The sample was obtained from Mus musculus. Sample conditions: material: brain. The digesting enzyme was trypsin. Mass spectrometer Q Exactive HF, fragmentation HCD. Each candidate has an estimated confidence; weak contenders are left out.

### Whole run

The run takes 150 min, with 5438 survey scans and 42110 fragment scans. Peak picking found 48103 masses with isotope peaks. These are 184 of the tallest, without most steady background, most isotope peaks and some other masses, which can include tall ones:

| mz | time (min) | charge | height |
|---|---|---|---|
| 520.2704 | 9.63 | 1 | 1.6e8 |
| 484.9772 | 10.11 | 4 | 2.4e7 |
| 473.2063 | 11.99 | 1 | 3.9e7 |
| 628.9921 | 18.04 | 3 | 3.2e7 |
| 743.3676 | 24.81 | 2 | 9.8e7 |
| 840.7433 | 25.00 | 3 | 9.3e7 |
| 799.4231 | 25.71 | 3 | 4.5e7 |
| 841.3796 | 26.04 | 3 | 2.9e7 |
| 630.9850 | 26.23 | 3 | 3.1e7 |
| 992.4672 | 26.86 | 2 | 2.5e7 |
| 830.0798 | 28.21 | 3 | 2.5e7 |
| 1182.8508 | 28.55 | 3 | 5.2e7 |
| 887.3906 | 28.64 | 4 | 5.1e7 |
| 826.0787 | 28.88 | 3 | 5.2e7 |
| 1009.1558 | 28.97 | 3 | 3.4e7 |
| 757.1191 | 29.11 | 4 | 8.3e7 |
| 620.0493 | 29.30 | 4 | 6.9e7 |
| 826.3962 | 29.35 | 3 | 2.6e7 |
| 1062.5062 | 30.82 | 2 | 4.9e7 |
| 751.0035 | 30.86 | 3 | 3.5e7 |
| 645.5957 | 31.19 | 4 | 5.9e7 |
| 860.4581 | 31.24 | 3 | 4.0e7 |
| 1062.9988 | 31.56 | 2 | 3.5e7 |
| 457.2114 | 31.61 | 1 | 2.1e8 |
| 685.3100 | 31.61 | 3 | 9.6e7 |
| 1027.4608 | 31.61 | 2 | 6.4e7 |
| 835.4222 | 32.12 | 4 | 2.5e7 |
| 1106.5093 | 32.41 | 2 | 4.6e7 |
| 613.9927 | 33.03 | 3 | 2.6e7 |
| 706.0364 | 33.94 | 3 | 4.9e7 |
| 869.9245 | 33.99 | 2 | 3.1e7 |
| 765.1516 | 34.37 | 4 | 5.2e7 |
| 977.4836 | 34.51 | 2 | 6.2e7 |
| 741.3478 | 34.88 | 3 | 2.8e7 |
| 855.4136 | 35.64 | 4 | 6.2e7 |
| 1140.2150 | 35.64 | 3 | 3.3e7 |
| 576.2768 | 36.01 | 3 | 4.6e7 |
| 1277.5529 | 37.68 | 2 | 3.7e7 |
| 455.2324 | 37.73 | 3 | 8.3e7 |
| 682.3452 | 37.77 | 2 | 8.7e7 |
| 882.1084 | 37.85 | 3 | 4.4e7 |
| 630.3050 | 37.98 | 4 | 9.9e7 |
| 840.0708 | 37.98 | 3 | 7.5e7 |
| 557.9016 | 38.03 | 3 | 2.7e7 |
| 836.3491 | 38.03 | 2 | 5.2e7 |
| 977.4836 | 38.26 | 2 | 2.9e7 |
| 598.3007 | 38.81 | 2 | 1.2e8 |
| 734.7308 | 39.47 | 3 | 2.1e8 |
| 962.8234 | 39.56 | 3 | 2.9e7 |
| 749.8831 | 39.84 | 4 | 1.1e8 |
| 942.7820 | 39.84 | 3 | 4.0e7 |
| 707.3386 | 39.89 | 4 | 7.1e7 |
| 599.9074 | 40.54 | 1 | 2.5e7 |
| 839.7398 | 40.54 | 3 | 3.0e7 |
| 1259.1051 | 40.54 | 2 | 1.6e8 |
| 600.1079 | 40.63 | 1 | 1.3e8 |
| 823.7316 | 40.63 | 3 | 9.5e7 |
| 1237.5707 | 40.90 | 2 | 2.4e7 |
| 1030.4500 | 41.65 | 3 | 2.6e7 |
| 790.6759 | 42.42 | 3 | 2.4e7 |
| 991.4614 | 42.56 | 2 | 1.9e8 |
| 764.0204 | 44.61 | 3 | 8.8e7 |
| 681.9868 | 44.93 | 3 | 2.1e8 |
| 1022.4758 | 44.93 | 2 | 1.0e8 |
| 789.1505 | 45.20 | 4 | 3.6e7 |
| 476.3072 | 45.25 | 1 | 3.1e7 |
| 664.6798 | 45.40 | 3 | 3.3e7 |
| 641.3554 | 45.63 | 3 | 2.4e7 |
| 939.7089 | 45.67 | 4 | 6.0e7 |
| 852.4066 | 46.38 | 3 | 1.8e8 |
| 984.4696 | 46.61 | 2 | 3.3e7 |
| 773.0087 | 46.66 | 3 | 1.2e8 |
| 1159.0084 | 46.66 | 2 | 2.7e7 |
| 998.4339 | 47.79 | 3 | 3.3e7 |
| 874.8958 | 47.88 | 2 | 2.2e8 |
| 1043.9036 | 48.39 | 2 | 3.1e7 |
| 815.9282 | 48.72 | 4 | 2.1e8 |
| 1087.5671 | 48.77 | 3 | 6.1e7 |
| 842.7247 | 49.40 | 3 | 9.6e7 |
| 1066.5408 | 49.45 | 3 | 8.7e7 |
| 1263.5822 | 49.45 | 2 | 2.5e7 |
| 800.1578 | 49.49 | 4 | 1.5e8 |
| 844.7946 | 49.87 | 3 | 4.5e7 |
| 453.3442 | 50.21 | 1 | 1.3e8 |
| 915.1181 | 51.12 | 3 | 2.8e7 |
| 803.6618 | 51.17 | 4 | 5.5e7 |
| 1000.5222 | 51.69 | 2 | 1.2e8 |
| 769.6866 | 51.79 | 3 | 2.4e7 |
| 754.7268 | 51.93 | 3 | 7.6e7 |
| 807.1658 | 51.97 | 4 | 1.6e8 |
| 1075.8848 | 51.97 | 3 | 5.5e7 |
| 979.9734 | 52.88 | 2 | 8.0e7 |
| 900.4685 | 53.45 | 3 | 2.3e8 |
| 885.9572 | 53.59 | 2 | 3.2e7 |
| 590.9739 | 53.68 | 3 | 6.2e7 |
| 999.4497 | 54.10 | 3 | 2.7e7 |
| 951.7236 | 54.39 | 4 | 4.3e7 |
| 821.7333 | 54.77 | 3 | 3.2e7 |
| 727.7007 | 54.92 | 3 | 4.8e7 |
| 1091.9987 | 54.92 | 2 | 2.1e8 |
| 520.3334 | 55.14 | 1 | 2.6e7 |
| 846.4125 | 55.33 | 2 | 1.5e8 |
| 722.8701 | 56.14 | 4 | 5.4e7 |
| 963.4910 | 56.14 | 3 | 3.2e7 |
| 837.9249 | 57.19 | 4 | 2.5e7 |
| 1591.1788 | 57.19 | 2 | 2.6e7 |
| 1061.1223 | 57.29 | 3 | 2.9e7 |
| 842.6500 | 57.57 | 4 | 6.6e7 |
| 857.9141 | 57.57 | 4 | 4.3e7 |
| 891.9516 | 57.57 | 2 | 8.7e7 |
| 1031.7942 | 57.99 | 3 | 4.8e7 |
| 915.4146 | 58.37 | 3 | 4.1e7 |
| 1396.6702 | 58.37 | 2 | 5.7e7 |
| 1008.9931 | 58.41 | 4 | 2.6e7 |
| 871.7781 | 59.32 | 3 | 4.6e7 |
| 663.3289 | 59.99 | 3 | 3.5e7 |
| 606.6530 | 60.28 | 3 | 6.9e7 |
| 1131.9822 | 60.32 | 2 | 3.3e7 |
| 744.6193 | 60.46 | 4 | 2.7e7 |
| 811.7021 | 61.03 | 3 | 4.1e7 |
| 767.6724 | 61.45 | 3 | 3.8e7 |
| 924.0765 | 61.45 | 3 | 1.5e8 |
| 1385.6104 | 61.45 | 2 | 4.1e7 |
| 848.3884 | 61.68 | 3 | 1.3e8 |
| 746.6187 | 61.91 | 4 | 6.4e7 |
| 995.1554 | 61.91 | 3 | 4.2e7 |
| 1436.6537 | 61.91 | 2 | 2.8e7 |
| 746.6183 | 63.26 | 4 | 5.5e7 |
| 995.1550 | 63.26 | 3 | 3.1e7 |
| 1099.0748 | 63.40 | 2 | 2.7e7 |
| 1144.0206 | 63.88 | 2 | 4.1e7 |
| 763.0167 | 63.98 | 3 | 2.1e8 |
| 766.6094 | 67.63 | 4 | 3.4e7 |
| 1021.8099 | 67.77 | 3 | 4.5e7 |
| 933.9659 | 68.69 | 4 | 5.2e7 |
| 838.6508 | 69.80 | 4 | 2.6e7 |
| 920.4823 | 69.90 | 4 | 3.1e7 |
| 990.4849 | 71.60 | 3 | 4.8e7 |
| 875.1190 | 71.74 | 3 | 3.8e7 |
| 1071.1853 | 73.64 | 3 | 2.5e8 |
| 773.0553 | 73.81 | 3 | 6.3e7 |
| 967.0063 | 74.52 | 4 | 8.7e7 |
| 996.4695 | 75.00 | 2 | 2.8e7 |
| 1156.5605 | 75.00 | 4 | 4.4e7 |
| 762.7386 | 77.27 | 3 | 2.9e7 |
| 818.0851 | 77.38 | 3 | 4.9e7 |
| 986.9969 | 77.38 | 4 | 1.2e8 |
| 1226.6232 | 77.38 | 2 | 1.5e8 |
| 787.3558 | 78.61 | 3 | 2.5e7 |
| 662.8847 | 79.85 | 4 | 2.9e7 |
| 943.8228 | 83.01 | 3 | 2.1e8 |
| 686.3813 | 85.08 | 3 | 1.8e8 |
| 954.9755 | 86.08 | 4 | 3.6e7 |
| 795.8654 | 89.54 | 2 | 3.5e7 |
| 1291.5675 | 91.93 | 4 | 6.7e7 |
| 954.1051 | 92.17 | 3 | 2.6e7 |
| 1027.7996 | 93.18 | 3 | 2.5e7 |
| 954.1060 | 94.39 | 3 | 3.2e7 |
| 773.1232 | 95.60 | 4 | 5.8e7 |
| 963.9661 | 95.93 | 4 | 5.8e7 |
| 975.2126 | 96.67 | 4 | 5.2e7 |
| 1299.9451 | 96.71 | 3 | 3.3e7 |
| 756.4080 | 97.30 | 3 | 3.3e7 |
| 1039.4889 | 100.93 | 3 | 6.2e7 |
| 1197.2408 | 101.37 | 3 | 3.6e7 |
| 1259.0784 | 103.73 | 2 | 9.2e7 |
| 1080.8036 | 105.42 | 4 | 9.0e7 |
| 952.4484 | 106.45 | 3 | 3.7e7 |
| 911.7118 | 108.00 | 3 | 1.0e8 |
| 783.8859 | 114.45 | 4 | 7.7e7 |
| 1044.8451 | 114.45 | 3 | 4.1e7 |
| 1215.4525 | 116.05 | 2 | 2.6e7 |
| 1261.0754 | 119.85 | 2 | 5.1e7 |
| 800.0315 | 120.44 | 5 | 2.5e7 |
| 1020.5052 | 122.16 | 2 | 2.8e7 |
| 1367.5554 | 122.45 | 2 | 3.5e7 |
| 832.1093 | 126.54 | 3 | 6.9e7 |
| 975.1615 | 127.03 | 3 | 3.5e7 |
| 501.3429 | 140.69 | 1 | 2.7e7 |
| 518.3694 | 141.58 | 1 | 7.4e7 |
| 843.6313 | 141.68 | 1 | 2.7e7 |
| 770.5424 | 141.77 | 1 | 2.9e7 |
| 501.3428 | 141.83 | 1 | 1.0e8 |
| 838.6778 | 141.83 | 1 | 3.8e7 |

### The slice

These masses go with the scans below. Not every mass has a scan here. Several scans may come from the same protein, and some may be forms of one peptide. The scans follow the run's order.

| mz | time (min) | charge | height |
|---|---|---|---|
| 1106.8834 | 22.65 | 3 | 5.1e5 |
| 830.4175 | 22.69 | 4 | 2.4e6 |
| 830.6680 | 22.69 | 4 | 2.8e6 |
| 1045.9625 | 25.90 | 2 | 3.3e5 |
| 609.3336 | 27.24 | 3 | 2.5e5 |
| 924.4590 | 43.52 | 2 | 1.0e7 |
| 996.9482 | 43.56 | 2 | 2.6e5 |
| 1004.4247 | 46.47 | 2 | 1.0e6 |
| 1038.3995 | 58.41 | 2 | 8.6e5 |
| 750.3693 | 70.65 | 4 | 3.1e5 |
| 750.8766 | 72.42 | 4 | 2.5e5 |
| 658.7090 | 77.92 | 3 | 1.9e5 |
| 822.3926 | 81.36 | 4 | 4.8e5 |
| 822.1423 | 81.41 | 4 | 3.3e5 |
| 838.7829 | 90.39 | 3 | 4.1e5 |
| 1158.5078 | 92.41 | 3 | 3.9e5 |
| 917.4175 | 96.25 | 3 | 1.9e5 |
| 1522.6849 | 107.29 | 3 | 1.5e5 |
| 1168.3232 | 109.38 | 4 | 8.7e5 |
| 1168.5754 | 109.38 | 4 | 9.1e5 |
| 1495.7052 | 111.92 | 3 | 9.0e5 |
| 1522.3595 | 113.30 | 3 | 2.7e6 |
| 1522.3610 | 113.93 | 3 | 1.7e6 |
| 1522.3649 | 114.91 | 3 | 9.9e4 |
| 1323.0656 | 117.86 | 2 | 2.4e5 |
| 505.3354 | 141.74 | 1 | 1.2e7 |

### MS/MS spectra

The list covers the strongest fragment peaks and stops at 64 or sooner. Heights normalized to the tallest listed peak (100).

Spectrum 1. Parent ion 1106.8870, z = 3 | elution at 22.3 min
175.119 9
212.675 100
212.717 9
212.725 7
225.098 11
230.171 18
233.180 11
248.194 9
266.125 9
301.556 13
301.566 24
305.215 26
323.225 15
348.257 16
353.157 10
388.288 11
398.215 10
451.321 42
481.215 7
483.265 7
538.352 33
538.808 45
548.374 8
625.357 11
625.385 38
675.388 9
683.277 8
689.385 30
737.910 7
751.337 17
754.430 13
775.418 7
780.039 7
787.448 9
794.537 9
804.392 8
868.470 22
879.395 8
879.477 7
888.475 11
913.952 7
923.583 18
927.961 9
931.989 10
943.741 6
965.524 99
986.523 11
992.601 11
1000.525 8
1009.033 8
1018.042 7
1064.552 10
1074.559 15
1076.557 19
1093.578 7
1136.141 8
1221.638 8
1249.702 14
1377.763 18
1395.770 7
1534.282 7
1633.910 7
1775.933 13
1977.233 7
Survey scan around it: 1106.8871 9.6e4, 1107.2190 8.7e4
Matches: {"(tmtpro)-GK(tmtpro)ES(ph)QEQPVSDSHQQPNESSK(tmtpro)": 0.99}
What each peak is:
965.524: y6
451.321: y1
625.385: y3
538.352: y2
689.385: b7-H3PO4++
305.215: cleaved tag
868.470: y5
1076.557: y7-NH3
1377.763: b7-H3PO4
923.583: b3
1249.702: b6-H3PO4
754.430: y4
1775.933: b11-H3PO4
888.475: b11-H3PO4++
992.601: b4-H3PO4
225.098: int. SH
625.357: b6-H3PO4++
353.157: int. SHQ
931.989: b12-H3PO4++
1064.552: b14-H3PO4++
787.448: b9-H3PO4++
266.125: int. HQ
794.537: b2
1221.638: y8
1000.525: b13-H3PO4++
737.910: b8-H3PO4++
1093.578: y7
481.215: int. SHQQ
913.952: y14-NH3++
483.265: y6++

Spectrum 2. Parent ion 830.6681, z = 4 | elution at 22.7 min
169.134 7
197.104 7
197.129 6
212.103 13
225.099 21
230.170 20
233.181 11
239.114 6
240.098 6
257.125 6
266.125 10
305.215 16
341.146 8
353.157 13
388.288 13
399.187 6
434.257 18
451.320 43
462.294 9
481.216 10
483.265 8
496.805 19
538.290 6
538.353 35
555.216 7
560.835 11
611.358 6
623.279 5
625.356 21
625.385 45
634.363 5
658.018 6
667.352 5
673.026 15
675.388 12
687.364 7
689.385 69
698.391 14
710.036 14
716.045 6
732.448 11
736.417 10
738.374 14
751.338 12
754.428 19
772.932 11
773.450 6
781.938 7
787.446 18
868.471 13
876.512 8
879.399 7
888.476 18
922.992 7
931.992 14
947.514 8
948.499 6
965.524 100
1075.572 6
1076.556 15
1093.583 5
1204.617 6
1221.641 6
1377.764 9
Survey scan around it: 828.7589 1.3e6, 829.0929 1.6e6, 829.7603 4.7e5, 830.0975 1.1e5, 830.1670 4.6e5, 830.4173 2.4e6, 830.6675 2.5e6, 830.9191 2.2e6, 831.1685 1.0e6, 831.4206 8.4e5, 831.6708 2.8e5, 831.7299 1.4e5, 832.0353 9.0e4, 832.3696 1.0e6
Matches: {"(tmtpro)-GK(tmtpro)ES(ph)QEQPVSDSHQQPNESSK(tmtpro) via the M+1 peak": 0.99}
What each peak is:
965.524: y6
689.385: b7-H3PO4++
625.385: y3
451.320: y1
538.353: y2
225.099: int. SH
625.356: b6-H3PO4++
496.805: b4-H3PO4++
754.428: y4
888.476: b11-H3PO4++
787.446: b9-H3PO4++
305.215: cleaved tag
1076.556: y7-NH3
738.374: b7++
931.992: b12-H3PO4++
868.471: y5
212.103: int. PN
353.157: int. SHQ
560.835: b5-H3PO4++
266.125: int. HQ
481.216: int. SHQQ
736.417: y4-H2O
462.294: b3++
1377.764: b7-H3PO4
341.146: int. PNE
947.514: y6-H2O
483.265: y6++
169.134: int. PV-CO
197.104: int. SH-CO
538.290: y7-H2O++
399.187: int. PVSD
1221.641: y8
1204.617: y8-NH3
257.125: int. QQ
197.129: int. PV
948.499: y6-NH3
1075.572: y7-H2O
623.279: int. PVSDSH
1093.583: y7

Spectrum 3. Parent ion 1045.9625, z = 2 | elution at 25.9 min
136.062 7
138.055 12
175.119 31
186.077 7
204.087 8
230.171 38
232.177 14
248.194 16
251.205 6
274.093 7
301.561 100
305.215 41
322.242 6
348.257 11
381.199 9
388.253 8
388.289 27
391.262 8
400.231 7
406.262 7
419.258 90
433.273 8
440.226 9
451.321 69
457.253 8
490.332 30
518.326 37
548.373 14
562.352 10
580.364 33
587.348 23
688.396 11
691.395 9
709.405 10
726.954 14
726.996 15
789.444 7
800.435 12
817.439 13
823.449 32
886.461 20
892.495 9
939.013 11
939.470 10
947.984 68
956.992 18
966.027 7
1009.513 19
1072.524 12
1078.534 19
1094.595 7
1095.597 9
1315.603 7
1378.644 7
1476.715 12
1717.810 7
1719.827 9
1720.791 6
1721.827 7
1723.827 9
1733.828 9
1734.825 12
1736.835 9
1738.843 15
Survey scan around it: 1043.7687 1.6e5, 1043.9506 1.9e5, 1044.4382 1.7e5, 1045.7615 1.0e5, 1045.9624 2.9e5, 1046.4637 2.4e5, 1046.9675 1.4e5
Matches: {"(tmtpro)-NVS(ph)TES(ph)GENEEK(tmtpro)": 0.80, "(tmtpro)-NVST(ph)ES(ph)GENEEK(tmtpro)": 0.20}
The fragments leave the site open.
What each peak is (first sequence):
419.258: b1
451.321: y1
305.215: cleaved tag
518.326: b2
580.364: y2
823.449: y4
490.332: a2
587.348: b3-H3PO4
1078.534: y7-H3PO4
1009.513: y6
817.439: b5-H3PO4
688.396: b4-H3PO4
709.405: y3
562.352: y2-H2O
691.395: y3-H2O
391.262: a1

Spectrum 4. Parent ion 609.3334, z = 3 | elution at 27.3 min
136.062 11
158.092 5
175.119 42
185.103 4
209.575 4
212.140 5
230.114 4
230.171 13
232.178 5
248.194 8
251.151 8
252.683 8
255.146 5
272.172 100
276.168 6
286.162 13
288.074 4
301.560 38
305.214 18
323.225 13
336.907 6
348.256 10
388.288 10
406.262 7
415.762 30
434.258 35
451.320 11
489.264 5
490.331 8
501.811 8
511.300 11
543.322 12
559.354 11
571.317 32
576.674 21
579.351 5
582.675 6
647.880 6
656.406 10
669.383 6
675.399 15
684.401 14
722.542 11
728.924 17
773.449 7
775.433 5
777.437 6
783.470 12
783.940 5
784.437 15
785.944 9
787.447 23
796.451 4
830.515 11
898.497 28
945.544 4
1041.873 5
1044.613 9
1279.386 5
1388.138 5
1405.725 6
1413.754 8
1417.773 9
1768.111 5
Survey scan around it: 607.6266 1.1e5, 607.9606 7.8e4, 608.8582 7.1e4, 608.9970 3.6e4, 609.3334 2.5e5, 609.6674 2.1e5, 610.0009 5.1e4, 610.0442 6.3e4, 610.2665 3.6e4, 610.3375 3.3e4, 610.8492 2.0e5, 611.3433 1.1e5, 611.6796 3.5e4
Matches: {"(tmtpro)-EHLVDGK(tmtpro)S(ph)PR": 0.99}
What each peak is:
272.172: y2
175.119: y1
434.258: b1
571.317: b2
415.762: y5-H3PO4++
898.497: b5
576.674: precursor-H3PO4+++
305.214: cleaved tag
728.924: b8-H3PO4++
684.401: b3
286.162: b2++
783.470: b4
543.322: a2
830.515: y5-H3PO4
656.406: a3
1044.613: y7-H3PO4
251.151: int. HL
490.331: int. GK(tmtpro)
406.262: a1
647.880: y9-H3PO4++
255.146: y2-NH3
158.092: y1-NH3
579.351: y8-H3PO4++
945.544: y6-H3PO4

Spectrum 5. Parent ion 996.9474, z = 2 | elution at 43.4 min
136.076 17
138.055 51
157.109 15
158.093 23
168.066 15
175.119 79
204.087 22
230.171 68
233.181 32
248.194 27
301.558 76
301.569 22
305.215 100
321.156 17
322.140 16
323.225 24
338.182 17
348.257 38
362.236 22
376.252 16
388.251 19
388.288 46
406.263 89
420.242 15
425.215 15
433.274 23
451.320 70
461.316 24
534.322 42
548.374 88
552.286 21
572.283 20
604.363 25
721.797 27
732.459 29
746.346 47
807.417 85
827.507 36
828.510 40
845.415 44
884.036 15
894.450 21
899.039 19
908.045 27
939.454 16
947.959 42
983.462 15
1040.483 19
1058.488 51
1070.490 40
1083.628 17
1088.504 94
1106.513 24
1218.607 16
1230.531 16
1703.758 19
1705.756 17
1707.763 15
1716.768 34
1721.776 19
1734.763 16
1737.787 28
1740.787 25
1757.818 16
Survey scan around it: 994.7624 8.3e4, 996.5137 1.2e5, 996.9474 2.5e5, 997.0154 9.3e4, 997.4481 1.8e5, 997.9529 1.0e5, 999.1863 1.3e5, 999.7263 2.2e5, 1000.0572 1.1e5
Matches: {"(tmtpro)-TQTGDSSS(ph)VSSFSYR": 0.50, "(tmtpro)-TQTGDSS(ph)SVSSFSYR": 0.45}
The fragments leave the site open.
What each peak is (first sequence):
305.215: cleaved tag
1088.504: y10-H3PO4
406.263: b1
807.417: b5
175.119: y1
746.346: y6
845.415: y7
534.322: b2
947.959: precursor-H3PO4++
158.093: y1-NH3
894.450: b6
572.283: y4
321.156: y2-NH3
136.076: imm Y
338.182: y2
1230.531: b9-NH3
322.140: int. SSF
425.215: y3
157.109: y1-H2O

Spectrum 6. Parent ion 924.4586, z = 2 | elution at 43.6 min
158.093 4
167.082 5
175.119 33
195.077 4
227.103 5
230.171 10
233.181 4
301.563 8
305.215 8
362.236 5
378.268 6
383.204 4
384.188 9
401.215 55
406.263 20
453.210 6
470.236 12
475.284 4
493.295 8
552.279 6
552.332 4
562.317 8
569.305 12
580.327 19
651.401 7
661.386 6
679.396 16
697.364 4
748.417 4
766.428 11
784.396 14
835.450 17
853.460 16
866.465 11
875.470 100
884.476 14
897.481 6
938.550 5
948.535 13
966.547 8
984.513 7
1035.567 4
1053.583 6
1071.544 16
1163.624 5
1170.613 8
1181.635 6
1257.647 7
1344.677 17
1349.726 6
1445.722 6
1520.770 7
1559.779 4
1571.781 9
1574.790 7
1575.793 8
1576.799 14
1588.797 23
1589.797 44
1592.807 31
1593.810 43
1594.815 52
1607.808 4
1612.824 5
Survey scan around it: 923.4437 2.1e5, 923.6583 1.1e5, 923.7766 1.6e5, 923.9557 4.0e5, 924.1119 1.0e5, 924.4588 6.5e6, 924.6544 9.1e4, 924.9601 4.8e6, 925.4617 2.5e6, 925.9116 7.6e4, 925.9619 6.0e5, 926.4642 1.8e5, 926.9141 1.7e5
Matches: {"(tmtpro)-TSSVSSISQVS(ph)PER": 0.99}
What each peak is:
875.470: precursor-H3PO4++
401.215: y3
175.119: y1
406.263: b1
580.327: b3
835.450: b6-H2O
1344.677: y13-H3PO4
1071.544: y10-H3PO4
679.396: b4
853.460: b6
784.396: y7-H3PO4
948.535: b7-H2O
470.236: y4-H3PO4
569.305: y5-H3PO4
766.428: b5
384.188: y3-NH3
493.295: b2
1170.613: y11-H3PO4
562.317: b3-H2O
966.547: b7
305.215: cleaved tag
1257.647: y12-H3PO4
984.513: y9-H3PO4
651.401: a4
1349.726: b11-H3PO4
661.386: b4-H2O
1053.583: b8
378.268: a1
897.481: y8-H3PO4
1181.635: b9
227.103: int. PE
1163.624: b9-H2O
938.550: a7
158.093: y1-NH3
1035.567: b8-H2O
697.364: y6-H3PO4
475.284: b2-H2O
383.204: y3-H2O
552.332: a3
748.417: b5-H2O

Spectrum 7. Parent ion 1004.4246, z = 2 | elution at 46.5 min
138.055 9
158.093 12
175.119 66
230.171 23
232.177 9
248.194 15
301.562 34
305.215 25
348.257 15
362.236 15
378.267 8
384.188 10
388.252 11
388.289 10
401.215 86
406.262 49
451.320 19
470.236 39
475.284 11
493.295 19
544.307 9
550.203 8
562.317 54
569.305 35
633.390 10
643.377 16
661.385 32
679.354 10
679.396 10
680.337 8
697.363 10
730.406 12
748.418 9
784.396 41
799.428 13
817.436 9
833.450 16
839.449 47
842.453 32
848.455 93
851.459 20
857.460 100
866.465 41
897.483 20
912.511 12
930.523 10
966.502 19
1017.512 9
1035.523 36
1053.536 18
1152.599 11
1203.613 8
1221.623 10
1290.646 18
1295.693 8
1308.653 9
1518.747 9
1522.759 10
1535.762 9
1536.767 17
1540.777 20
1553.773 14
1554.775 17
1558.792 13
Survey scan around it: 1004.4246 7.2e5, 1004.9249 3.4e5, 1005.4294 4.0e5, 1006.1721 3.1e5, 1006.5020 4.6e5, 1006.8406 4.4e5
Compared with scan 6, the neutral mass is about 159.93 Da heavier. Recurring here: that scan's b1, b2, b4, y1 and y3.
Matches: {"(tmtpro)-TSSVS(ph)S(ph)ISQVS(ph)PER": 0.85, "(tmtpro)-TSS(ph)VSS(ph)ISQVS(ph)PER": 0.15}
The fragments leave the site open.
What each peak is (first sequence):
401.215: y3
175.119: y1
562.317: b3-H2O
406.262: b1
784.396: y7-H3PO4
470.236: y4-H3PO4
569.305: y5-H3PO4
661.385: b4-H2O
305.215: cleaved tag
897.483: y8-H3PO4
493.295: b2
158.093: y1-NH3
475.284: b2-H2O
697.363: y6-H3PO4
384.188: y3-NH3
679.396: b4
748.418: b5-H3PO4
378.267: a1
550.203: y4-H2O

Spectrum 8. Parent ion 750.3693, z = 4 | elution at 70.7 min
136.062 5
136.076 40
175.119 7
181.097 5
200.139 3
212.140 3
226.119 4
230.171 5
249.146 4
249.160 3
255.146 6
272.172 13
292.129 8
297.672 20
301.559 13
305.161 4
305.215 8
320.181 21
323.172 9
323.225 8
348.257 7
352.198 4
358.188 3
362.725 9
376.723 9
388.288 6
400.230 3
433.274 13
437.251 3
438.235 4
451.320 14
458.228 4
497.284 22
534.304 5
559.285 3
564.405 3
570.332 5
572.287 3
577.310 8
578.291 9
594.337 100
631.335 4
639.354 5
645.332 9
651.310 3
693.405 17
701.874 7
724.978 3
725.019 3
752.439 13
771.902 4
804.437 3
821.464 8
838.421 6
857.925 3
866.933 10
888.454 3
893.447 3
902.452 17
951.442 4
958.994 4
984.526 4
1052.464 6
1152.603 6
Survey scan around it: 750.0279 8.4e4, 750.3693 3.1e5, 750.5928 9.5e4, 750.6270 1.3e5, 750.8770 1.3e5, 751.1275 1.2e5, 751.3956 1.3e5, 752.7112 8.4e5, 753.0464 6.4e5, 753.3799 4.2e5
Matches: {"(tmtpro)-QHS(ph)LPSSEHLGTDGALYQVPPQPR": 0.90}
What each peak is:
594.337: y5
136.076: imm Y
497.284: y4
320.181: b3-H3PO4++
297.672: y5++
693.405: y6
902.452: b15-H3PO4++
272.172: y2
752.439: b4-H3PO4
433.274: b1
866.933: b14-H3PO4++
323.172: int. PPQ
645.332: b9-H3PO4++
376.723: b4-H3PO4++
292.129: int. YQ
821.464: y7
577.310: y5-NH3
305.215: cleaved tag
701.874: b10-H3PO4++
175.119: y1
255.146: y2-NH3
838.421: b13-H3PO4++
1152.603: b8-H3PO4
639.354: b3-H3PO4
570.332: b2
984.526: y8
226.119: int. PQ
958.994: b16-H3PO4++
249.146: y4++
951.442: b15++
804.437: y7-NH3
651.310: int. PSSEHL
400.230: y3

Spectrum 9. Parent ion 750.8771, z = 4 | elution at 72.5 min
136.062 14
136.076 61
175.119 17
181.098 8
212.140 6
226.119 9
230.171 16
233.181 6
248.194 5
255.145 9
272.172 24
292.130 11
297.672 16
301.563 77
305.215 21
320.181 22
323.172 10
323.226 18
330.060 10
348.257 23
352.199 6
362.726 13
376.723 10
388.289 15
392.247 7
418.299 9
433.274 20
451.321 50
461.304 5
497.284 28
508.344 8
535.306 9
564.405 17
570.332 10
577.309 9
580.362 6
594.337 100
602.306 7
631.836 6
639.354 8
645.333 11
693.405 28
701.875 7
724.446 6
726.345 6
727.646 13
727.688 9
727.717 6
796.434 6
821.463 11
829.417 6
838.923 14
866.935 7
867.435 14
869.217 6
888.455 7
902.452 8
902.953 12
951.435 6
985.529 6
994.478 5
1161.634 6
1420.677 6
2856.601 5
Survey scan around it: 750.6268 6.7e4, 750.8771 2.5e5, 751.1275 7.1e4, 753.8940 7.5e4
Matches: {"(tmtpro)-QHS(ph)LPSSEHLGTDGALYQVPPQPR via the M+2 peak": 0.99}
What each peak is:
594.337: y5
136.076: imm Y
497.284: y4
693.405: y6
272.172: y2
320.181: b3-H3PO4++
305.215: cleaved tag
433.274: b1
175.119: y1
297.672: y5++
867.435: b14-H3PO4++ iso1
902.953: b15-H3PO4++ iso1
292.130: int. YQ
645.333: b9-H3PO4++
821.463: y7
323.172: int. PPQ
376.723: b4-H3PO4++
570.332: b2
255.145: y2-NH3
577.309: y5-NH3
226.119: int. PQ
639.354: b3-H3PO4
902.452: b15-H3PO4++
866.935: b14-H3PO4++
701.875: b10-H3PO4++
951.435: b15++

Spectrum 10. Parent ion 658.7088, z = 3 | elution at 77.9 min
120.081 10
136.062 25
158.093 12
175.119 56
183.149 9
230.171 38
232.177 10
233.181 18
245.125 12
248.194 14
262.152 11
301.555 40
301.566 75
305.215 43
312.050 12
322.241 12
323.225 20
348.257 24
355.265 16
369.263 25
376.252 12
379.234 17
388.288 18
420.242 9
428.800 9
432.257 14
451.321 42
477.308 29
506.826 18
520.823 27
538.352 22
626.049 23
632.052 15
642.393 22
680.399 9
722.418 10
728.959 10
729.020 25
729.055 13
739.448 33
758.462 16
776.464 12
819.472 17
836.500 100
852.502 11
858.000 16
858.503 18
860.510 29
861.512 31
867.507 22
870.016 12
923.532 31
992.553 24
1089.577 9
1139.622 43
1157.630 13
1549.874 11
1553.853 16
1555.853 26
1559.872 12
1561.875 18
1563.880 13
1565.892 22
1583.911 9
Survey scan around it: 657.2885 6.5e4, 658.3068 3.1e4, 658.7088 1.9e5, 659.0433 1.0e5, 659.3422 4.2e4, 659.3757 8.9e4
Matches: {"(tmtpro)-K(tmtpro)FS(ph)SPPPLAVSR": 0.95}
What each peak is:
836.500: y8
175.119: y1
1139.622: y11-H3PO4
305.215: cleaved tag
739.448: y7
923.532: y9
477.308: b3-H3PO4++
520.823: b4-H3PO4++
369.263: b1++
992.553: y10-H3PO4
626.049: precursor-H3PO4+++
642.393: y6
819.472: y8-NH3
379.234: int. PPLA
758.462: b9-H3PO4++
432.257: y4
245.125: y2-NH3
158.093: y1-NH3
262.152: y2
722.418: y7-NH3
120.081: imm F

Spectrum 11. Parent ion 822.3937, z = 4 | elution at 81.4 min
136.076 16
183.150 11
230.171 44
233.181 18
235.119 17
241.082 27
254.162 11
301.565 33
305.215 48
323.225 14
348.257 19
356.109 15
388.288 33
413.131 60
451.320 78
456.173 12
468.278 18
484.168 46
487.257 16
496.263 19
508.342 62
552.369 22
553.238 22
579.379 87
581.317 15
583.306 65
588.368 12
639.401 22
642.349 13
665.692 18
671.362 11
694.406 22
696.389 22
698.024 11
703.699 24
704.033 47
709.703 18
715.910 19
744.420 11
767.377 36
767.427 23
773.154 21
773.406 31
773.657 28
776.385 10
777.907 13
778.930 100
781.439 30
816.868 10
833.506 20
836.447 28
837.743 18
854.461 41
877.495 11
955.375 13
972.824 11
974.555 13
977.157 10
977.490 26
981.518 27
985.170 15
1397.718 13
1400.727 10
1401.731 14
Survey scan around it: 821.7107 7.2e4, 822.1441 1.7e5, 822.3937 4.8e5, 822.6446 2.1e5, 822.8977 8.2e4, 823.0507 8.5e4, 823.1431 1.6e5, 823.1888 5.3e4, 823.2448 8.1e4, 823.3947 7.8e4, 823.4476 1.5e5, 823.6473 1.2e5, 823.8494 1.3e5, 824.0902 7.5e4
Matches: {"(tmtpro)-YDLASHLGIRGS(ph)PRDS(ph)DAESDAGK(tmtpro) via the M+1 peak": 0.99}
What each peak is:
778.930: b12-H3PO4++
579.379: y3
451.320: y1
583.306: b2
508.342: y2
305.215: cleaved tag
854.461: b5
767.377: y12-H3PO4++
781.439: y5
836.447: b5-H2O
981.518: y7
767.427: b4
696.389: b3
694.406: y4
715.910: b10++
496.263: b6++
468.278: b1
487.257: b6-H2O++
136.076: imm Y
581.317: b8++
254.162: int. PR
744.420: b11++

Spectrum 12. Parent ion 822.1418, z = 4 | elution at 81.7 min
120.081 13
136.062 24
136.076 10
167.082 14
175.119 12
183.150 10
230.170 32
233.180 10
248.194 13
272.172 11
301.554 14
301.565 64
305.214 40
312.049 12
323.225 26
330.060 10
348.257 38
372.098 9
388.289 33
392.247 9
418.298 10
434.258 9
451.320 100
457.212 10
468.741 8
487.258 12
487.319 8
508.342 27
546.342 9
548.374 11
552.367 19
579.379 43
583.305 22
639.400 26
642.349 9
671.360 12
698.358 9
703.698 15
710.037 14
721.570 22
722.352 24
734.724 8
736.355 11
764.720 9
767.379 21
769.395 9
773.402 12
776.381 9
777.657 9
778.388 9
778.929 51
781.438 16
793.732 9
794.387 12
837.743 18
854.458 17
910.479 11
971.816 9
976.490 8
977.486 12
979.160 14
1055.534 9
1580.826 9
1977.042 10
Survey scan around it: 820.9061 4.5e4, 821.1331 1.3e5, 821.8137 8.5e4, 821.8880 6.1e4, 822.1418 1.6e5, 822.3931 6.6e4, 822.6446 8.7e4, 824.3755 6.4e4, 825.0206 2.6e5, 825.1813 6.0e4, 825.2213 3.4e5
Matches: {"(tmtpro)-YDLASHLGIRGS(ph)PRDS(ph)DAESDAGK(tmtpro)": 0.80, "(tmtpro)-YDLAS(ph)HLGIRGS(ph)PRDSDAESDAGK(tmtpro)": 0.10}
The fragments leave the site open.
What each peak is (first sequence):
451.320: y1
778.929: b12-H3PO4++
579.379: y3
305.214: cleaved tag
508.342: y2
583.305: b2
767.379: y12-H3PO4++
854.458: b5
781.438: y5
487.258: b6-H2O++
910.479: y6
136.076: imm Y

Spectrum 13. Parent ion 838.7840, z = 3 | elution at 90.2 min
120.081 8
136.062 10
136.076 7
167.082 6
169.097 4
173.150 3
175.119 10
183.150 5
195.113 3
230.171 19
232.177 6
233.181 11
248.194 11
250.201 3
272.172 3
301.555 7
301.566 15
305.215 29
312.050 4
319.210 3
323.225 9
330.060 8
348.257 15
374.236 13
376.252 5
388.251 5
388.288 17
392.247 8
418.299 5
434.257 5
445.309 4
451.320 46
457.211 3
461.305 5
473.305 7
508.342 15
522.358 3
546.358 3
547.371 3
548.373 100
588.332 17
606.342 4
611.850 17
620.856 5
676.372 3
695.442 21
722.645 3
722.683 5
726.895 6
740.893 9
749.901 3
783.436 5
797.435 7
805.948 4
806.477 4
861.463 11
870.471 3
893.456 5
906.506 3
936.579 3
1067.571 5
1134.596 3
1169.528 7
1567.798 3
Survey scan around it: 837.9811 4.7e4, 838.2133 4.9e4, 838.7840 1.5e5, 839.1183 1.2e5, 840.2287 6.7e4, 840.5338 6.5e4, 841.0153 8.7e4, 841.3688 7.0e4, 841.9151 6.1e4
Matches: {"(tmtpro)-S(ph)VDK(tmtpro)SDEELQFPK(tmtpro)": 0.65, "(tmtpro)-SVDK(tmtpro)S(ph)DEELQFPK(tmtpro)": 0.35}
The fragments leave the site open.
What each peak is (first sequence):
548.373: y2
451.320: y1
305.215: cleaved tag
695.442: y3
588.332: b3-H3PO4
611.850: b6-H3PO4++
861.463: b10-H3PO4++
740.893: b8-H3PO4++
120.081: imm F
473.305: b2-H3PO4
797.435: b9-H3PO4++
806.477: y4-NH3
676.372: b7-H3PO4++
936.579: y5
906.506: y10-NH3++

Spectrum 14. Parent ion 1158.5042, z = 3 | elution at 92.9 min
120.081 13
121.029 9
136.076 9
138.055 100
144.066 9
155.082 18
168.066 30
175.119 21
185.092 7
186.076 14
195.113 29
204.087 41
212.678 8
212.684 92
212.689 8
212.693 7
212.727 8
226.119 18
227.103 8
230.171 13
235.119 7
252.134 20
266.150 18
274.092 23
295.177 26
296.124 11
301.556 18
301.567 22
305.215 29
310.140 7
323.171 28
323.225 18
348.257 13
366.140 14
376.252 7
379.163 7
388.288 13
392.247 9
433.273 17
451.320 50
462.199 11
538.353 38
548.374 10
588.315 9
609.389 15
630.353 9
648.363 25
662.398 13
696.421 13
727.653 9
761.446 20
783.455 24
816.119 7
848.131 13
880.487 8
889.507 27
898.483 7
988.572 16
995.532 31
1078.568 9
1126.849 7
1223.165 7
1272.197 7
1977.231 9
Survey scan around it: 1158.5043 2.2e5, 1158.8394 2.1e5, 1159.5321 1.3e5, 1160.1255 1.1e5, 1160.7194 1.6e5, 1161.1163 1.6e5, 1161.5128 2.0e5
Matches: {"(tmtpro)-QSQIQVFEDGADTT(ph)S(ph)PET(ph)PDSSASK(tmtpro)": 0.45, "(tmtpro)-QSQIQVFEDGADT(ph)TS(ph)PET(ph)PDSSASK(tmtpro)": 0.45, "(tmtpro)-QSQIQVFEDGADT(ph)T(ph)SPET(ph)PDSSASK(tmtpro)": 0.10}
The fragments leave the site open.
What each peak is (first sequence):
451.320: y1
538.353: y2
995.532: y7
305.215: cleaved tag
889.507: b5
648.363: b3
783.455: y5
761.446: b4
433.273: b1
988.572: b6
609.389: y3
120.081: imm F
696.421: y4
630.353: b3-H2O
1078.568: y8-H3PO4
898.483: y6

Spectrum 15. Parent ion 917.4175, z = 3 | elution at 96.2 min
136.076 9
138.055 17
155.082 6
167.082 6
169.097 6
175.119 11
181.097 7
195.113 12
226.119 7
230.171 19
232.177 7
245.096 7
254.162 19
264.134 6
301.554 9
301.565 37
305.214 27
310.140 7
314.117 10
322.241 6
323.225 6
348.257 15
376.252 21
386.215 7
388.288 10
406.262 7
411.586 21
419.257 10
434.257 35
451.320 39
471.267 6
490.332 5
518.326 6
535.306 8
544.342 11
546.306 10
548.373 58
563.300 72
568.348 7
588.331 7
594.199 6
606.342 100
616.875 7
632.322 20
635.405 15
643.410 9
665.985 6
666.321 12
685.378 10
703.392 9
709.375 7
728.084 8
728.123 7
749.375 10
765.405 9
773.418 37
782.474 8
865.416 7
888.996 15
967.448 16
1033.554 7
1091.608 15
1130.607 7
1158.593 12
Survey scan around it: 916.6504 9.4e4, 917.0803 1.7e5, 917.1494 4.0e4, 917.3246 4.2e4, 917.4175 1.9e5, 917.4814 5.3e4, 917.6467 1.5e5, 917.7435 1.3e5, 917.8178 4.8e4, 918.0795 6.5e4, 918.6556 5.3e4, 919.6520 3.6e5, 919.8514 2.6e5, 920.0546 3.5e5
Matches: unknown

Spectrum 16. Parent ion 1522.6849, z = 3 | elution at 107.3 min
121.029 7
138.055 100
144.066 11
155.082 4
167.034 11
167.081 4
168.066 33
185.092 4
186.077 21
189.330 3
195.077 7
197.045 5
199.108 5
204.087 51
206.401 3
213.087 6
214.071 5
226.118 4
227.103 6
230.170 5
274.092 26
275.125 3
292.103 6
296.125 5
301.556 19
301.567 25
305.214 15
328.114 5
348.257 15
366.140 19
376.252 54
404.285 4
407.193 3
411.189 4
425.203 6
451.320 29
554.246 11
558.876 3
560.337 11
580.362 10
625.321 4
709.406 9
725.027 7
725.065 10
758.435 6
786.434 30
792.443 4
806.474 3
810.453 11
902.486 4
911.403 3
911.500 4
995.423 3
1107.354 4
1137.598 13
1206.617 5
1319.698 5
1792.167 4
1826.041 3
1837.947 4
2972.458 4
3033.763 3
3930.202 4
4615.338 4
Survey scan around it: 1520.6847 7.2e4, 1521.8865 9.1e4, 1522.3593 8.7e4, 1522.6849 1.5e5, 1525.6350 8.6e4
Matches: {"(tmtpro)-APSPEPPTEEVAAETNST(ph)PDDLEAQDALS(ph)PETTEEK(tmtpro) via the M+2 peak": 0.45, "(tmtpro)-APSPEPPTEEVAAETNS(ph)TPDDLEAQDALS(ph)PETTEEK(tmtpro) via the M+2 peak": 0.15, "(tmtpro)-APSPEPPT(ph)EEVAAETNSTPDDLEAQDALS(ph)PETTEEK(tmtpro) via the M+2 peak": 0.15, "(tmtpro)-APSPEPPTEEVAAET(ph)NSTPDDLEAQDALS(ph)PETTEEK(tmtpro) via the M+2 peak": 0.10}
The fragments leave the site open.
What each peak is (first sequence):
376.252: b1
786.434: b5
451.320: y1
305.214: cleaved tag
348.257: a1
1137.598: y7
560.337: b3
810.453: y4
554.246: int. PPTEE
580.362: y2
709.406: y3
758.435: a5
425.203: int. EPPT
1319.698: y9-H3PO4
328.114: int. PDD
1206.617: y8-H3PO4
792.443: y4-H2O
411.189: int. PSPE
911.500: y5

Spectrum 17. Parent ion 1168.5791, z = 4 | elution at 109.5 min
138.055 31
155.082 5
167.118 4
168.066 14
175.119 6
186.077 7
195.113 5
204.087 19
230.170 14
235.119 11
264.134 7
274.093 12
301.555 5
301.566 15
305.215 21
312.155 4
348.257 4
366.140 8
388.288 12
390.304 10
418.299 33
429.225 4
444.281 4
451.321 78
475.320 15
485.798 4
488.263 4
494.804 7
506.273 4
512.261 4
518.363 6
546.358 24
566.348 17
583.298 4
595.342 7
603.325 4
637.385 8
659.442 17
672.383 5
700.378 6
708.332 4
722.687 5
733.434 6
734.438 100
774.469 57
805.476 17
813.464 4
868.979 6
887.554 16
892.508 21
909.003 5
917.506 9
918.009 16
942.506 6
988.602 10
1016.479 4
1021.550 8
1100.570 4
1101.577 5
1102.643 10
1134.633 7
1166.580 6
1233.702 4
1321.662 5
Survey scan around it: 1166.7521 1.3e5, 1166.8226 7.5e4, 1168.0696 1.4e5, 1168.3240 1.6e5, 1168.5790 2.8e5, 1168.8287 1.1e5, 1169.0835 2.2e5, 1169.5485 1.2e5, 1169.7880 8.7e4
Matches: {"(tmtpro)-IGALDLTNSSSSSS(ph)PTTTTHSPAAS(ph)PPPHTAVLESAPADK(tmtpro) via the M+2 peak": 0.20, "(tmtpro)-IGALDLTNSSSSSSPTTTTHS(ph)PAAS(ph)PPPHTAVLESAPADK(tmtpro) via the M+2 peak": 0.15, "(tmtpro)-IGALDLTNSSSSSS(ph)PTTTTHS(ph)PAASPPPHTAVLESAPADK(tmtpro) via the M+2 peak": 0.05}
The fragments leave the site open.
What each peak is (first sequence):
734.438: y4
451.321: y1
774.469: b5
418.299: b1
546.358: b3
305.215: cleaved tag
892.508: y6
566.348: y2
659.442: b4
805.476: y5
887.554: b6
918.009: y15++ iso1
475.320: b2
235.119: int. PH
988.602: b7
390.304: a1
1102.643: b8
917.506: y15++
1021.550: y7
637.385: y3
1134.633: y8
1166.580: b21-H3PO4++
868.979: y14++
518.363: a3
195.113: int. PP
603.325: int. PPHTAV
429.225: int. PPPH
506.273: int. PHTAV
167.118: int. PP-CO
1233.702: y9

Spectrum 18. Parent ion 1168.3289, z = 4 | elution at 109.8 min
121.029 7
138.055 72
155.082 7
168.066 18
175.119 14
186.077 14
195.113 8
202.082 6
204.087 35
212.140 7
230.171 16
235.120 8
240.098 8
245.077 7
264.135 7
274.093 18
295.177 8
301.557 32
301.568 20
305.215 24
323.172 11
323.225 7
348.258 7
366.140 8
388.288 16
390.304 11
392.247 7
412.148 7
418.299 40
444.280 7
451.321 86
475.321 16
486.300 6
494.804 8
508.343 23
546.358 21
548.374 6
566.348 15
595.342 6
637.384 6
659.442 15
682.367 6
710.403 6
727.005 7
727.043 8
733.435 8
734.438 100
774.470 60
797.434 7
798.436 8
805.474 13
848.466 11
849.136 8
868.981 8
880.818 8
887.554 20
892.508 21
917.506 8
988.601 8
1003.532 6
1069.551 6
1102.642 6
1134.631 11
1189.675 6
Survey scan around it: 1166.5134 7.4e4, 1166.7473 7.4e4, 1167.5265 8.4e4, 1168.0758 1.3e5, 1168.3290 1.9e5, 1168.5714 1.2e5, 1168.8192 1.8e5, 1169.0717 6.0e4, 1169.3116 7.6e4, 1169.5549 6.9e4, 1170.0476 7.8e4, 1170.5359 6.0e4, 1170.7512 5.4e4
Matches: {"(tmtpro)-IGALDLTNSSSSSSPTTTTHS(ph)PAAS(ph)PPPHTAVLESAPADK(tmtpro) via the M+1 peak": 0.10, "(tmtpro)-IGALDLTNSSSSSS(ph)PTTTTHS(ph)PAASPPPHTAVLESAPADK(tmtpro) via the M+1 peak": 0.10, "(tmtpro)-IGALDLTNSSSSSS(ph)PTTTTHSPAAS(ph)PPPHTAVLESAPADK(tmtpro) via the M+1 peak": 0.10}
The fragments leave the site open.
What each peak is (first sequence):
734.438: y4
451.321: y1
774.470: b5
418.299: b1
305.215: cleaved tag
546.358: b3
892.508: y6
887.554: b6
475.321: b2
566.348: y2
659.442: b4
805.474: y5
390.304: a1
1134.631: y8
195.113: int. PP
917.506: y15++
868.981: y14++
988.601: b7
235.120: int. PH
1189.675: b9
202.082: int. NS
637.384: y3
1003.532: y7-H2O
1102.642: b8

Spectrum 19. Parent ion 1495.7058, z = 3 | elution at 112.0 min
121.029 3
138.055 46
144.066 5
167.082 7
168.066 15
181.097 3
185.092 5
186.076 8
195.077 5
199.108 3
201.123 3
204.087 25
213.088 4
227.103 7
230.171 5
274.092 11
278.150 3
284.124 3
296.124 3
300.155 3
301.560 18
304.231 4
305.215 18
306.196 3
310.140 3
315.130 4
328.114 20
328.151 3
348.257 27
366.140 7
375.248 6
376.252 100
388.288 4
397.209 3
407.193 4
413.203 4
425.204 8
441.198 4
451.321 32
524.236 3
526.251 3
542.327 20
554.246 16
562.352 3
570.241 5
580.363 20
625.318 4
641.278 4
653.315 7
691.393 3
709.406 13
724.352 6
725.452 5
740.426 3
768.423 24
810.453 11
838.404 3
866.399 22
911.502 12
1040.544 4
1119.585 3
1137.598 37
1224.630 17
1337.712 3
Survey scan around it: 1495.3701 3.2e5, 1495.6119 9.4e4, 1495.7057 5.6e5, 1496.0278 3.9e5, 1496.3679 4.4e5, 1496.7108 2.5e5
Matches: {"(tmtpro)-APS(ph)PEPPTEEVAAETNSTPDDLEAQDALSPETTEEK(tmtpro) via the M+1 peak": 0.85}
What each peak is:
376.252: b1
1137.598: y7
451.321: y1
348.257: a1
768.423: b5-H3PO4
866.399: b5
580.363: y2
542.327: b3-H3PO4
328.114: int. PDD
305.215: cleaved tag
1224.630: y8
554.246: int. PPTEE
709.406: y3
911.502: y5
810.453: y4
425.204: int. EPPT
167.082: int. SP-H2O
653.315: int. PPTEEV
227.103: int. PE
185.092: int. SP
570.241: int. PDDLE
441.198: int. PDDL
213.088: int. PD
641.278: int. PDDLEA
315.130: int. AQD
1040.544: y6
199.108: int. PT
1119.585: y7-H2O
181.097: int. PT-H2O
310.140: int. PTE-H2O
838.404: a5
328.151: int. PTE
300.155: int. EVA
201.123: int. LS
691.393: y3-H2O
562.352: y2-H2O
1337.712: y9

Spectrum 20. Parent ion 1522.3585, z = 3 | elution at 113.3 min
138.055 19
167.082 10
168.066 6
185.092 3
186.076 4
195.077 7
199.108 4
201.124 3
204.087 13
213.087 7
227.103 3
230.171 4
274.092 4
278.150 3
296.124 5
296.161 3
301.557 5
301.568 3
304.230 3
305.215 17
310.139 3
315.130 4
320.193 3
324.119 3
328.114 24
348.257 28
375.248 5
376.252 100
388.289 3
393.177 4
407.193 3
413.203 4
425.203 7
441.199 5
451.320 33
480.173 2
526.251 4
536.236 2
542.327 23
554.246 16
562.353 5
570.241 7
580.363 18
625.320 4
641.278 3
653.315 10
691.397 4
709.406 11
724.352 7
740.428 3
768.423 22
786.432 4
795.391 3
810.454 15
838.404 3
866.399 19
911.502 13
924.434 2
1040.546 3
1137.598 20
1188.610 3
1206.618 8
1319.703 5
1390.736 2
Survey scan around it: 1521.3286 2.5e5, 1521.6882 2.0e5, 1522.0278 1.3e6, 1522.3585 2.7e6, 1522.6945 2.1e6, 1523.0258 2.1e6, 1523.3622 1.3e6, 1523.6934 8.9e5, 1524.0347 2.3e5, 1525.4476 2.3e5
Matches: {"(tmtpro)-APS(ph)PEPPTEEVAAETNSTPDDLEAQDALS(ph)PETTEEK(tmtpro) via the M+1 peak": 0.90}
What each peak is:
376.252: b1
451.320: y1
348.257: a1
328.114: int. PDD
542.327: b3-H3PO4
768.423: b5-H3PO4
1137.598: y7
866.399: b5
580.363: y2
305.215: cleaved tag
554.246: int. PPTEE
810.454: y4
911.502: y5
709.406: y3
653.315: int. PPTEEV
1206.618: y8-H3PO4
570.241: int. PDDLE
425.203: int. EPPT
213.087: int. PD
441.199: int. PDDL
1319.703: y9-H3PO4
562.353: y2-H2O
199.108: int. PT
691.397: y3-H2O
315.130: int. AQD
227.103: int. PE
185.092: int. PD-CO
838.404: a5
641.278: int. PDDLEA
296.161: int. PPT
1040.546: y6
278.150: int. PPT-H2O
1390.736: y10-H3PO4

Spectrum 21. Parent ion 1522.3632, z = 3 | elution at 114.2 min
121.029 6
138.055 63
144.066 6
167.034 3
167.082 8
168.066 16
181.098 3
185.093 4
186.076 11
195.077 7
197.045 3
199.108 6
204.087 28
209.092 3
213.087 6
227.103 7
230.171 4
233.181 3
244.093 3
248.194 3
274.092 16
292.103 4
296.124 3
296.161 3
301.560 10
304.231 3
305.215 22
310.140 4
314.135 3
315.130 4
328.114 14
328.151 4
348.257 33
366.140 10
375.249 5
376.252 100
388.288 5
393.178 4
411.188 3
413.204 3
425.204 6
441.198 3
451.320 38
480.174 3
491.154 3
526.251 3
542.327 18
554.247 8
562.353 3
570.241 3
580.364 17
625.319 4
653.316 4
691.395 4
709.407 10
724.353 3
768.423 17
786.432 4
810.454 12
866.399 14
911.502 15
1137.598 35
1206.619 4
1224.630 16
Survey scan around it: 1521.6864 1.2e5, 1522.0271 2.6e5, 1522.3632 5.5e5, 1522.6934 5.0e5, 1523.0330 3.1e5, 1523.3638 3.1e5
Matches: {"(tmtpro)-APS(ph)PEPPTEEVAAETNST(ph)PDDLEAQDALSPETTEEK(tmtpro) via the M+1 peak": 0.50, "(tmtpro)-APS(ph)PEPPTEEVAAETNS(ph)TPDDLEAQDALSPETTEEK(tmtpro) via the M+1 peak": 0.20, "(tmtpro)-APS(ph)PEPPTEEVAAET(ph)NSTPDDLEAQDALSPETTEEK(tmtpro) via the M+1 peak": 0.10, "(tmtpro)-APS(ph)PEPPTEEVAAETNSTPDDLEAQDALS(ph)PETTEEK(tmtpro) via the M+1 peak": 0.05}
The fragments leave the site open.
What each peak is (first sequence):
376.252: b1
451.320: y1
1137.598: y7
348.257: a1
305.215: cleaved tag
542.327: b3-H3PO4
768.423: b5-H3PO4
580.364: y2
1224.630: y8
911.502: y5
866.399: b5
328.114: int. PDD
810.454: y4
709.407: y3
167.082: int. SP-H2O
554.247: int. PPTEE
227.103: int. PE
425.204: int. EPPT
213.087: int. PD
199.108: int. PT
310.140: int. PTE-H2O
315.130: int. AQD
328.151: int. PTE
185.093: int. SP
691.395: y3-H2O
653.316: int. PPTEEV
1206.619: y8-H2O
244.093: int. QD
441.198: int. PDDL
296.124: int. SPE-H2O
570.241: int. PDDLE
296.161: int. PPT
562.353: y2-H2O
491.154: int. PS(ph)PE
181.098: int. PT-H2O
314.135: int. SPE
209.092: int. PE-H2O

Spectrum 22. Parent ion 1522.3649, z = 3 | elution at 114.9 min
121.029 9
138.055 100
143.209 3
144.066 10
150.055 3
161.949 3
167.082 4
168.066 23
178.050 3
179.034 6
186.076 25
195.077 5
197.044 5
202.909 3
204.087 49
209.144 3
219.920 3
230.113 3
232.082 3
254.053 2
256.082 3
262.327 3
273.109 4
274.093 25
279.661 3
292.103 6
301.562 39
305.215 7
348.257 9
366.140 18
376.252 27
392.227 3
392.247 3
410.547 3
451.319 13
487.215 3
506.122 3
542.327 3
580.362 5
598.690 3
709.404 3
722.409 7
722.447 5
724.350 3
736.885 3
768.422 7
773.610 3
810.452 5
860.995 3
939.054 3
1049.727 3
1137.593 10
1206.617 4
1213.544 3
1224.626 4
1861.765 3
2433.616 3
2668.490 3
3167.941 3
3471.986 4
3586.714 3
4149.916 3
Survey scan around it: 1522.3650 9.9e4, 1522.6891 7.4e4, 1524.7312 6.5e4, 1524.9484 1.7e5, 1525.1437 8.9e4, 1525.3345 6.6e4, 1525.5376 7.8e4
Matches: {"(tmtpro)-APS(ph)PEPPTEEVAAETNST(ph)PDDLEAQDALSPETTEEK(tmtpro) via the M+1 peak": 0.35, "(tmtpro)-APS(ph)PEPPTEEVAAETNSTPDDLEAQDALS(ph)PETTEEK(tmtpro) via the M+1 peak": 0.25, "(tmtpro)-APS(ph)PEPPTEEVAAETNS(ph)TPDDLEAQDALSPETTEEK(tmtpro) via the M+1 peak": 0.15, "(tmtpro)-APS(ph)PEPPTEEVAAET(ph)NSTPDDLEAQDALSPETTEEK(tmtpro) via the M+1 peak": 0.05}
The fragments leave the site open.
What each peak is (first sequence):
376.252: b1
451.319: y1
1137.593: y7
348.257: a1
305.215: cleaved tag
768.422: b5-H3PO4
810.452: y4
580.362: y2
1206.617: y8-H2O
1224.626: y8
542.327: b3-H3PO4
709.404: y3

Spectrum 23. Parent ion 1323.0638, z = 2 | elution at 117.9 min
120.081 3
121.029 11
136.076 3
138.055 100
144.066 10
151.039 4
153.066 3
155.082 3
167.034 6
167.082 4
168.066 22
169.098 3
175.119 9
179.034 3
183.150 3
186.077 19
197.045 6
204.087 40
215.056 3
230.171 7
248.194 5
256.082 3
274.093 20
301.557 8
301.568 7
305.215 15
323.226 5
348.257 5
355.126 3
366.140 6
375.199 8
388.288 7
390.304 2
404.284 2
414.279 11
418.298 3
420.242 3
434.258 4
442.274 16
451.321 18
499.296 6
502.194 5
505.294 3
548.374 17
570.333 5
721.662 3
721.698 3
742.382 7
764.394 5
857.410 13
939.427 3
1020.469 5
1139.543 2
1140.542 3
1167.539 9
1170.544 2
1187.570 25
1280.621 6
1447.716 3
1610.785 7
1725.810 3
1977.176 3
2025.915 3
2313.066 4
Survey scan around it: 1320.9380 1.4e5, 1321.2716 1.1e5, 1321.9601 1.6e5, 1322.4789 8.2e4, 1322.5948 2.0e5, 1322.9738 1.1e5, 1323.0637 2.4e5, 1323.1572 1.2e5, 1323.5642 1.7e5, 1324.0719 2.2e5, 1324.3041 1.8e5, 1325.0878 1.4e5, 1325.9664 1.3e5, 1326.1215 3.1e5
Matches: {"(tmtpro)-HGAGDDY(ph)FIPS(ph)QEFLEAER": 0.99}
What each peak is:
1187.570: y10-H3PO4
442.274: b1
305.215: cleaved tag
857.410: b6
414.279: a1
175.119: y1
375.199: y3
742.382: b5
499.296: b2
570.333: b3
764.394: y6
120.081: imm F
1447.716: y12-H3PO4
136.076: imm Y

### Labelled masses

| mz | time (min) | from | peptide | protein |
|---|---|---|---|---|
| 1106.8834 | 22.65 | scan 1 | (tmtpro)-GK(tmtpro)ES(ph)QEQPVSDSHQQPNESSK(tmtpro) | Sparcl1 |
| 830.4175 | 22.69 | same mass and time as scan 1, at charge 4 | (tmtpro)-GK(tmtpro)ES(ph)QEQPVSDSHQQPNESSK(tmtpro) | Sparcl1 |
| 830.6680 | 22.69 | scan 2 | (tmtpro)-GK(tmtpro)ES(ph)QEQPVSDSHQQPNESSK(tmtpro) via the M+1 peak | Sparcl1 |
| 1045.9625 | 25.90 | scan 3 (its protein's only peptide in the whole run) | (tmtpro)-NVS(ph)TES(ph)GENEEK(tmtpro) (site uncertain) | Spag9 (rests on one peptide) |
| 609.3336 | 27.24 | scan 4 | (tmtpro)-EHLVDGK(tmtpro)S(ph)PR | Rasgrf2 |
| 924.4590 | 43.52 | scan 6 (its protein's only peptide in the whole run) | (tmtpro)-TSSVSSISQVS(ph)PER | Pi4ka (rests on one peptide) |
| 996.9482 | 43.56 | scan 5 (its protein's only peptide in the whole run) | (tmtpro)-TQTGDSSS(ph)VSSFSYR (site uncertain) | Gripap1 (rests on one peptide) |
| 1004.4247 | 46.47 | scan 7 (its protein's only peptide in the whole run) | (tmtpro)-TSSVS(ph)S(ph)ISQVS(ph)PER (site uncertain) | Pi4ka (rests on one peptide) |
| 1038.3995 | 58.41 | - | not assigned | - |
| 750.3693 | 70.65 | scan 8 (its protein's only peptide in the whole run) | (tmtpro)-QHS(ph)LPSSEHLGTDGALYQVPPQPR | Nckipsd (rests on one peptide) |
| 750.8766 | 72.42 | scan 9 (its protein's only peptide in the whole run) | (tmtpro)-QHS(ph)LPSSEHLGTDGALYQVPPQPR via the M+2 peak | Nckipsd (rests on one peptide) |
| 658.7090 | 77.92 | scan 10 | (tmtpro)-K(tmtpro)FS(ph)SPPPLAVSR | Rasgrf2 |
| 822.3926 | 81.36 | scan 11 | (tmtpro)-YDLASHLGIRGS(ph)PRDS(ph)DAESDAGK(tmtpro) via the M+1 peak | Mtcl3 |
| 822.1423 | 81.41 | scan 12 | (tmtpro)-YDLASHLGIRGS(ph)PRDS(ph)DAESDAGK(tmtpro) (site uncertain) | Mtcl3 |
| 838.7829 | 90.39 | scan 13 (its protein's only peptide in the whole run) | (tmtpro)-S(ph)VDK(tmtpro)SDEELQFPK(tmtpro) (site uncertain) | Spire1 (rests on one peptide) |
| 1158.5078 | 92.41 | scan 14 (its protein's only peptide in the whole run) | (tmtpro)-QSQIQVFEDGADTT(ph)S(ph)PET(ph)PDSSASK(tmtpro) (site uncertain) | Dctn1 (rests on one peptide) |
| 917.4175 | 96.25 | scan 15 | not assigned | - |
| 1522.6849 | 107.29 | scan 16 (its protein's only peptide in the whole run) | (tmtpro)-APSPEPPTEEVAAETNST(ph)PDDLEAQDALS(ph)PETTEEK(tmtpro) via the M+2 peak (site uncertain) | Nckipsd (rests on one peptide) |
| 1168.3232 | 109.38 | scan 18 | (tmtpro)-IGALDLTNSSSSSSPTTTTHS(ph)PAAS(ph)PPPHTAVLESAPADK(tmtpro) via the M+1 peak (only a guess) | Rasgrf2, if the peptide is right |
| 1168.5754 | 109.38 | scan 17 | (tmtpro)-IGALDLTNSSSSSS(ph)PTTTTHSPAAS(ph)PPPHTAVLESAPADK(tmtpro) via the M+2 peak (only a guess) | Rasgrf2, if the peptide is right |
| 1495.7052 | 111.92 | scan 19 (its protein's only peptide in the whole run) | (tmtpro)-APS(ph)PEPPTEEVAAETNSTPDDLEAQDALSPETTEEK(tmtpro) via the M+1 peak | Nckipsd (rests on one peptide) |
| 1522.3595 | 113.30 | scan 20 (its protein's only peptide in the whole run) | (tmtpro)-APS(ph)PEPPTEEVAAETNSTPDDLEAQDALS(ph)PETTEEK(tmtpro) via the M+1 peak | Nckipsd (rests on one peptide) |
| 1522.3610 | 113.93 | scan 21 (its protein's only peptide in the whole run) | (tmtpro)-APS(ph)PEPPTEEVAAETNST(ph)PDDLEAQDALSPETTEEK(tmtpro) via the M+1 peak (site uncertain) | Nckipsd (rests on one peptide) |
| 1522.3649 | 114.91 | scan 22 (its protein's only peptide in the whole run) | (tmtpro)-APS(ph)PEPPTEEVAAETNST(ph)PDDLEAQDALSPETTEEK(tmtpro) via the M+1 peak (site uncertain) | Nckipsd (rests on one peptide) |
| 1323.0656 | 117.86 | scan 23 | (tmtpro)-HGAGDDY(ph)FIPS(ph)QEFLEAER | Sparcl1 |
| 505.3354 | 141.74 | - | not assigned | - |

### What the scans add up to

- Scans 1, 2 and 23: 2 peptides of SPARC-like protein 1 (Sparcl1, P70663). These scans cover residues 152-172 and 343-361 of its 650 residues.
- Scans 4 and 10: 2 peptides of Ras-specific guanine nucleotide-releasing factor 2 (Rasgrf2, P70392). These scans cover residues 710-719 and 723-734 of its 1189 residues. Scans 17 and 18 may belong here too.
- Scans 8, 9, 16, 19, 20, 21 and 22: 2 peptides of NCK-interacting protein with SH3 domain (Nckipsd, Q9ESJ4). These scans cover residues 145-168 and 258-293 of its 714 residues.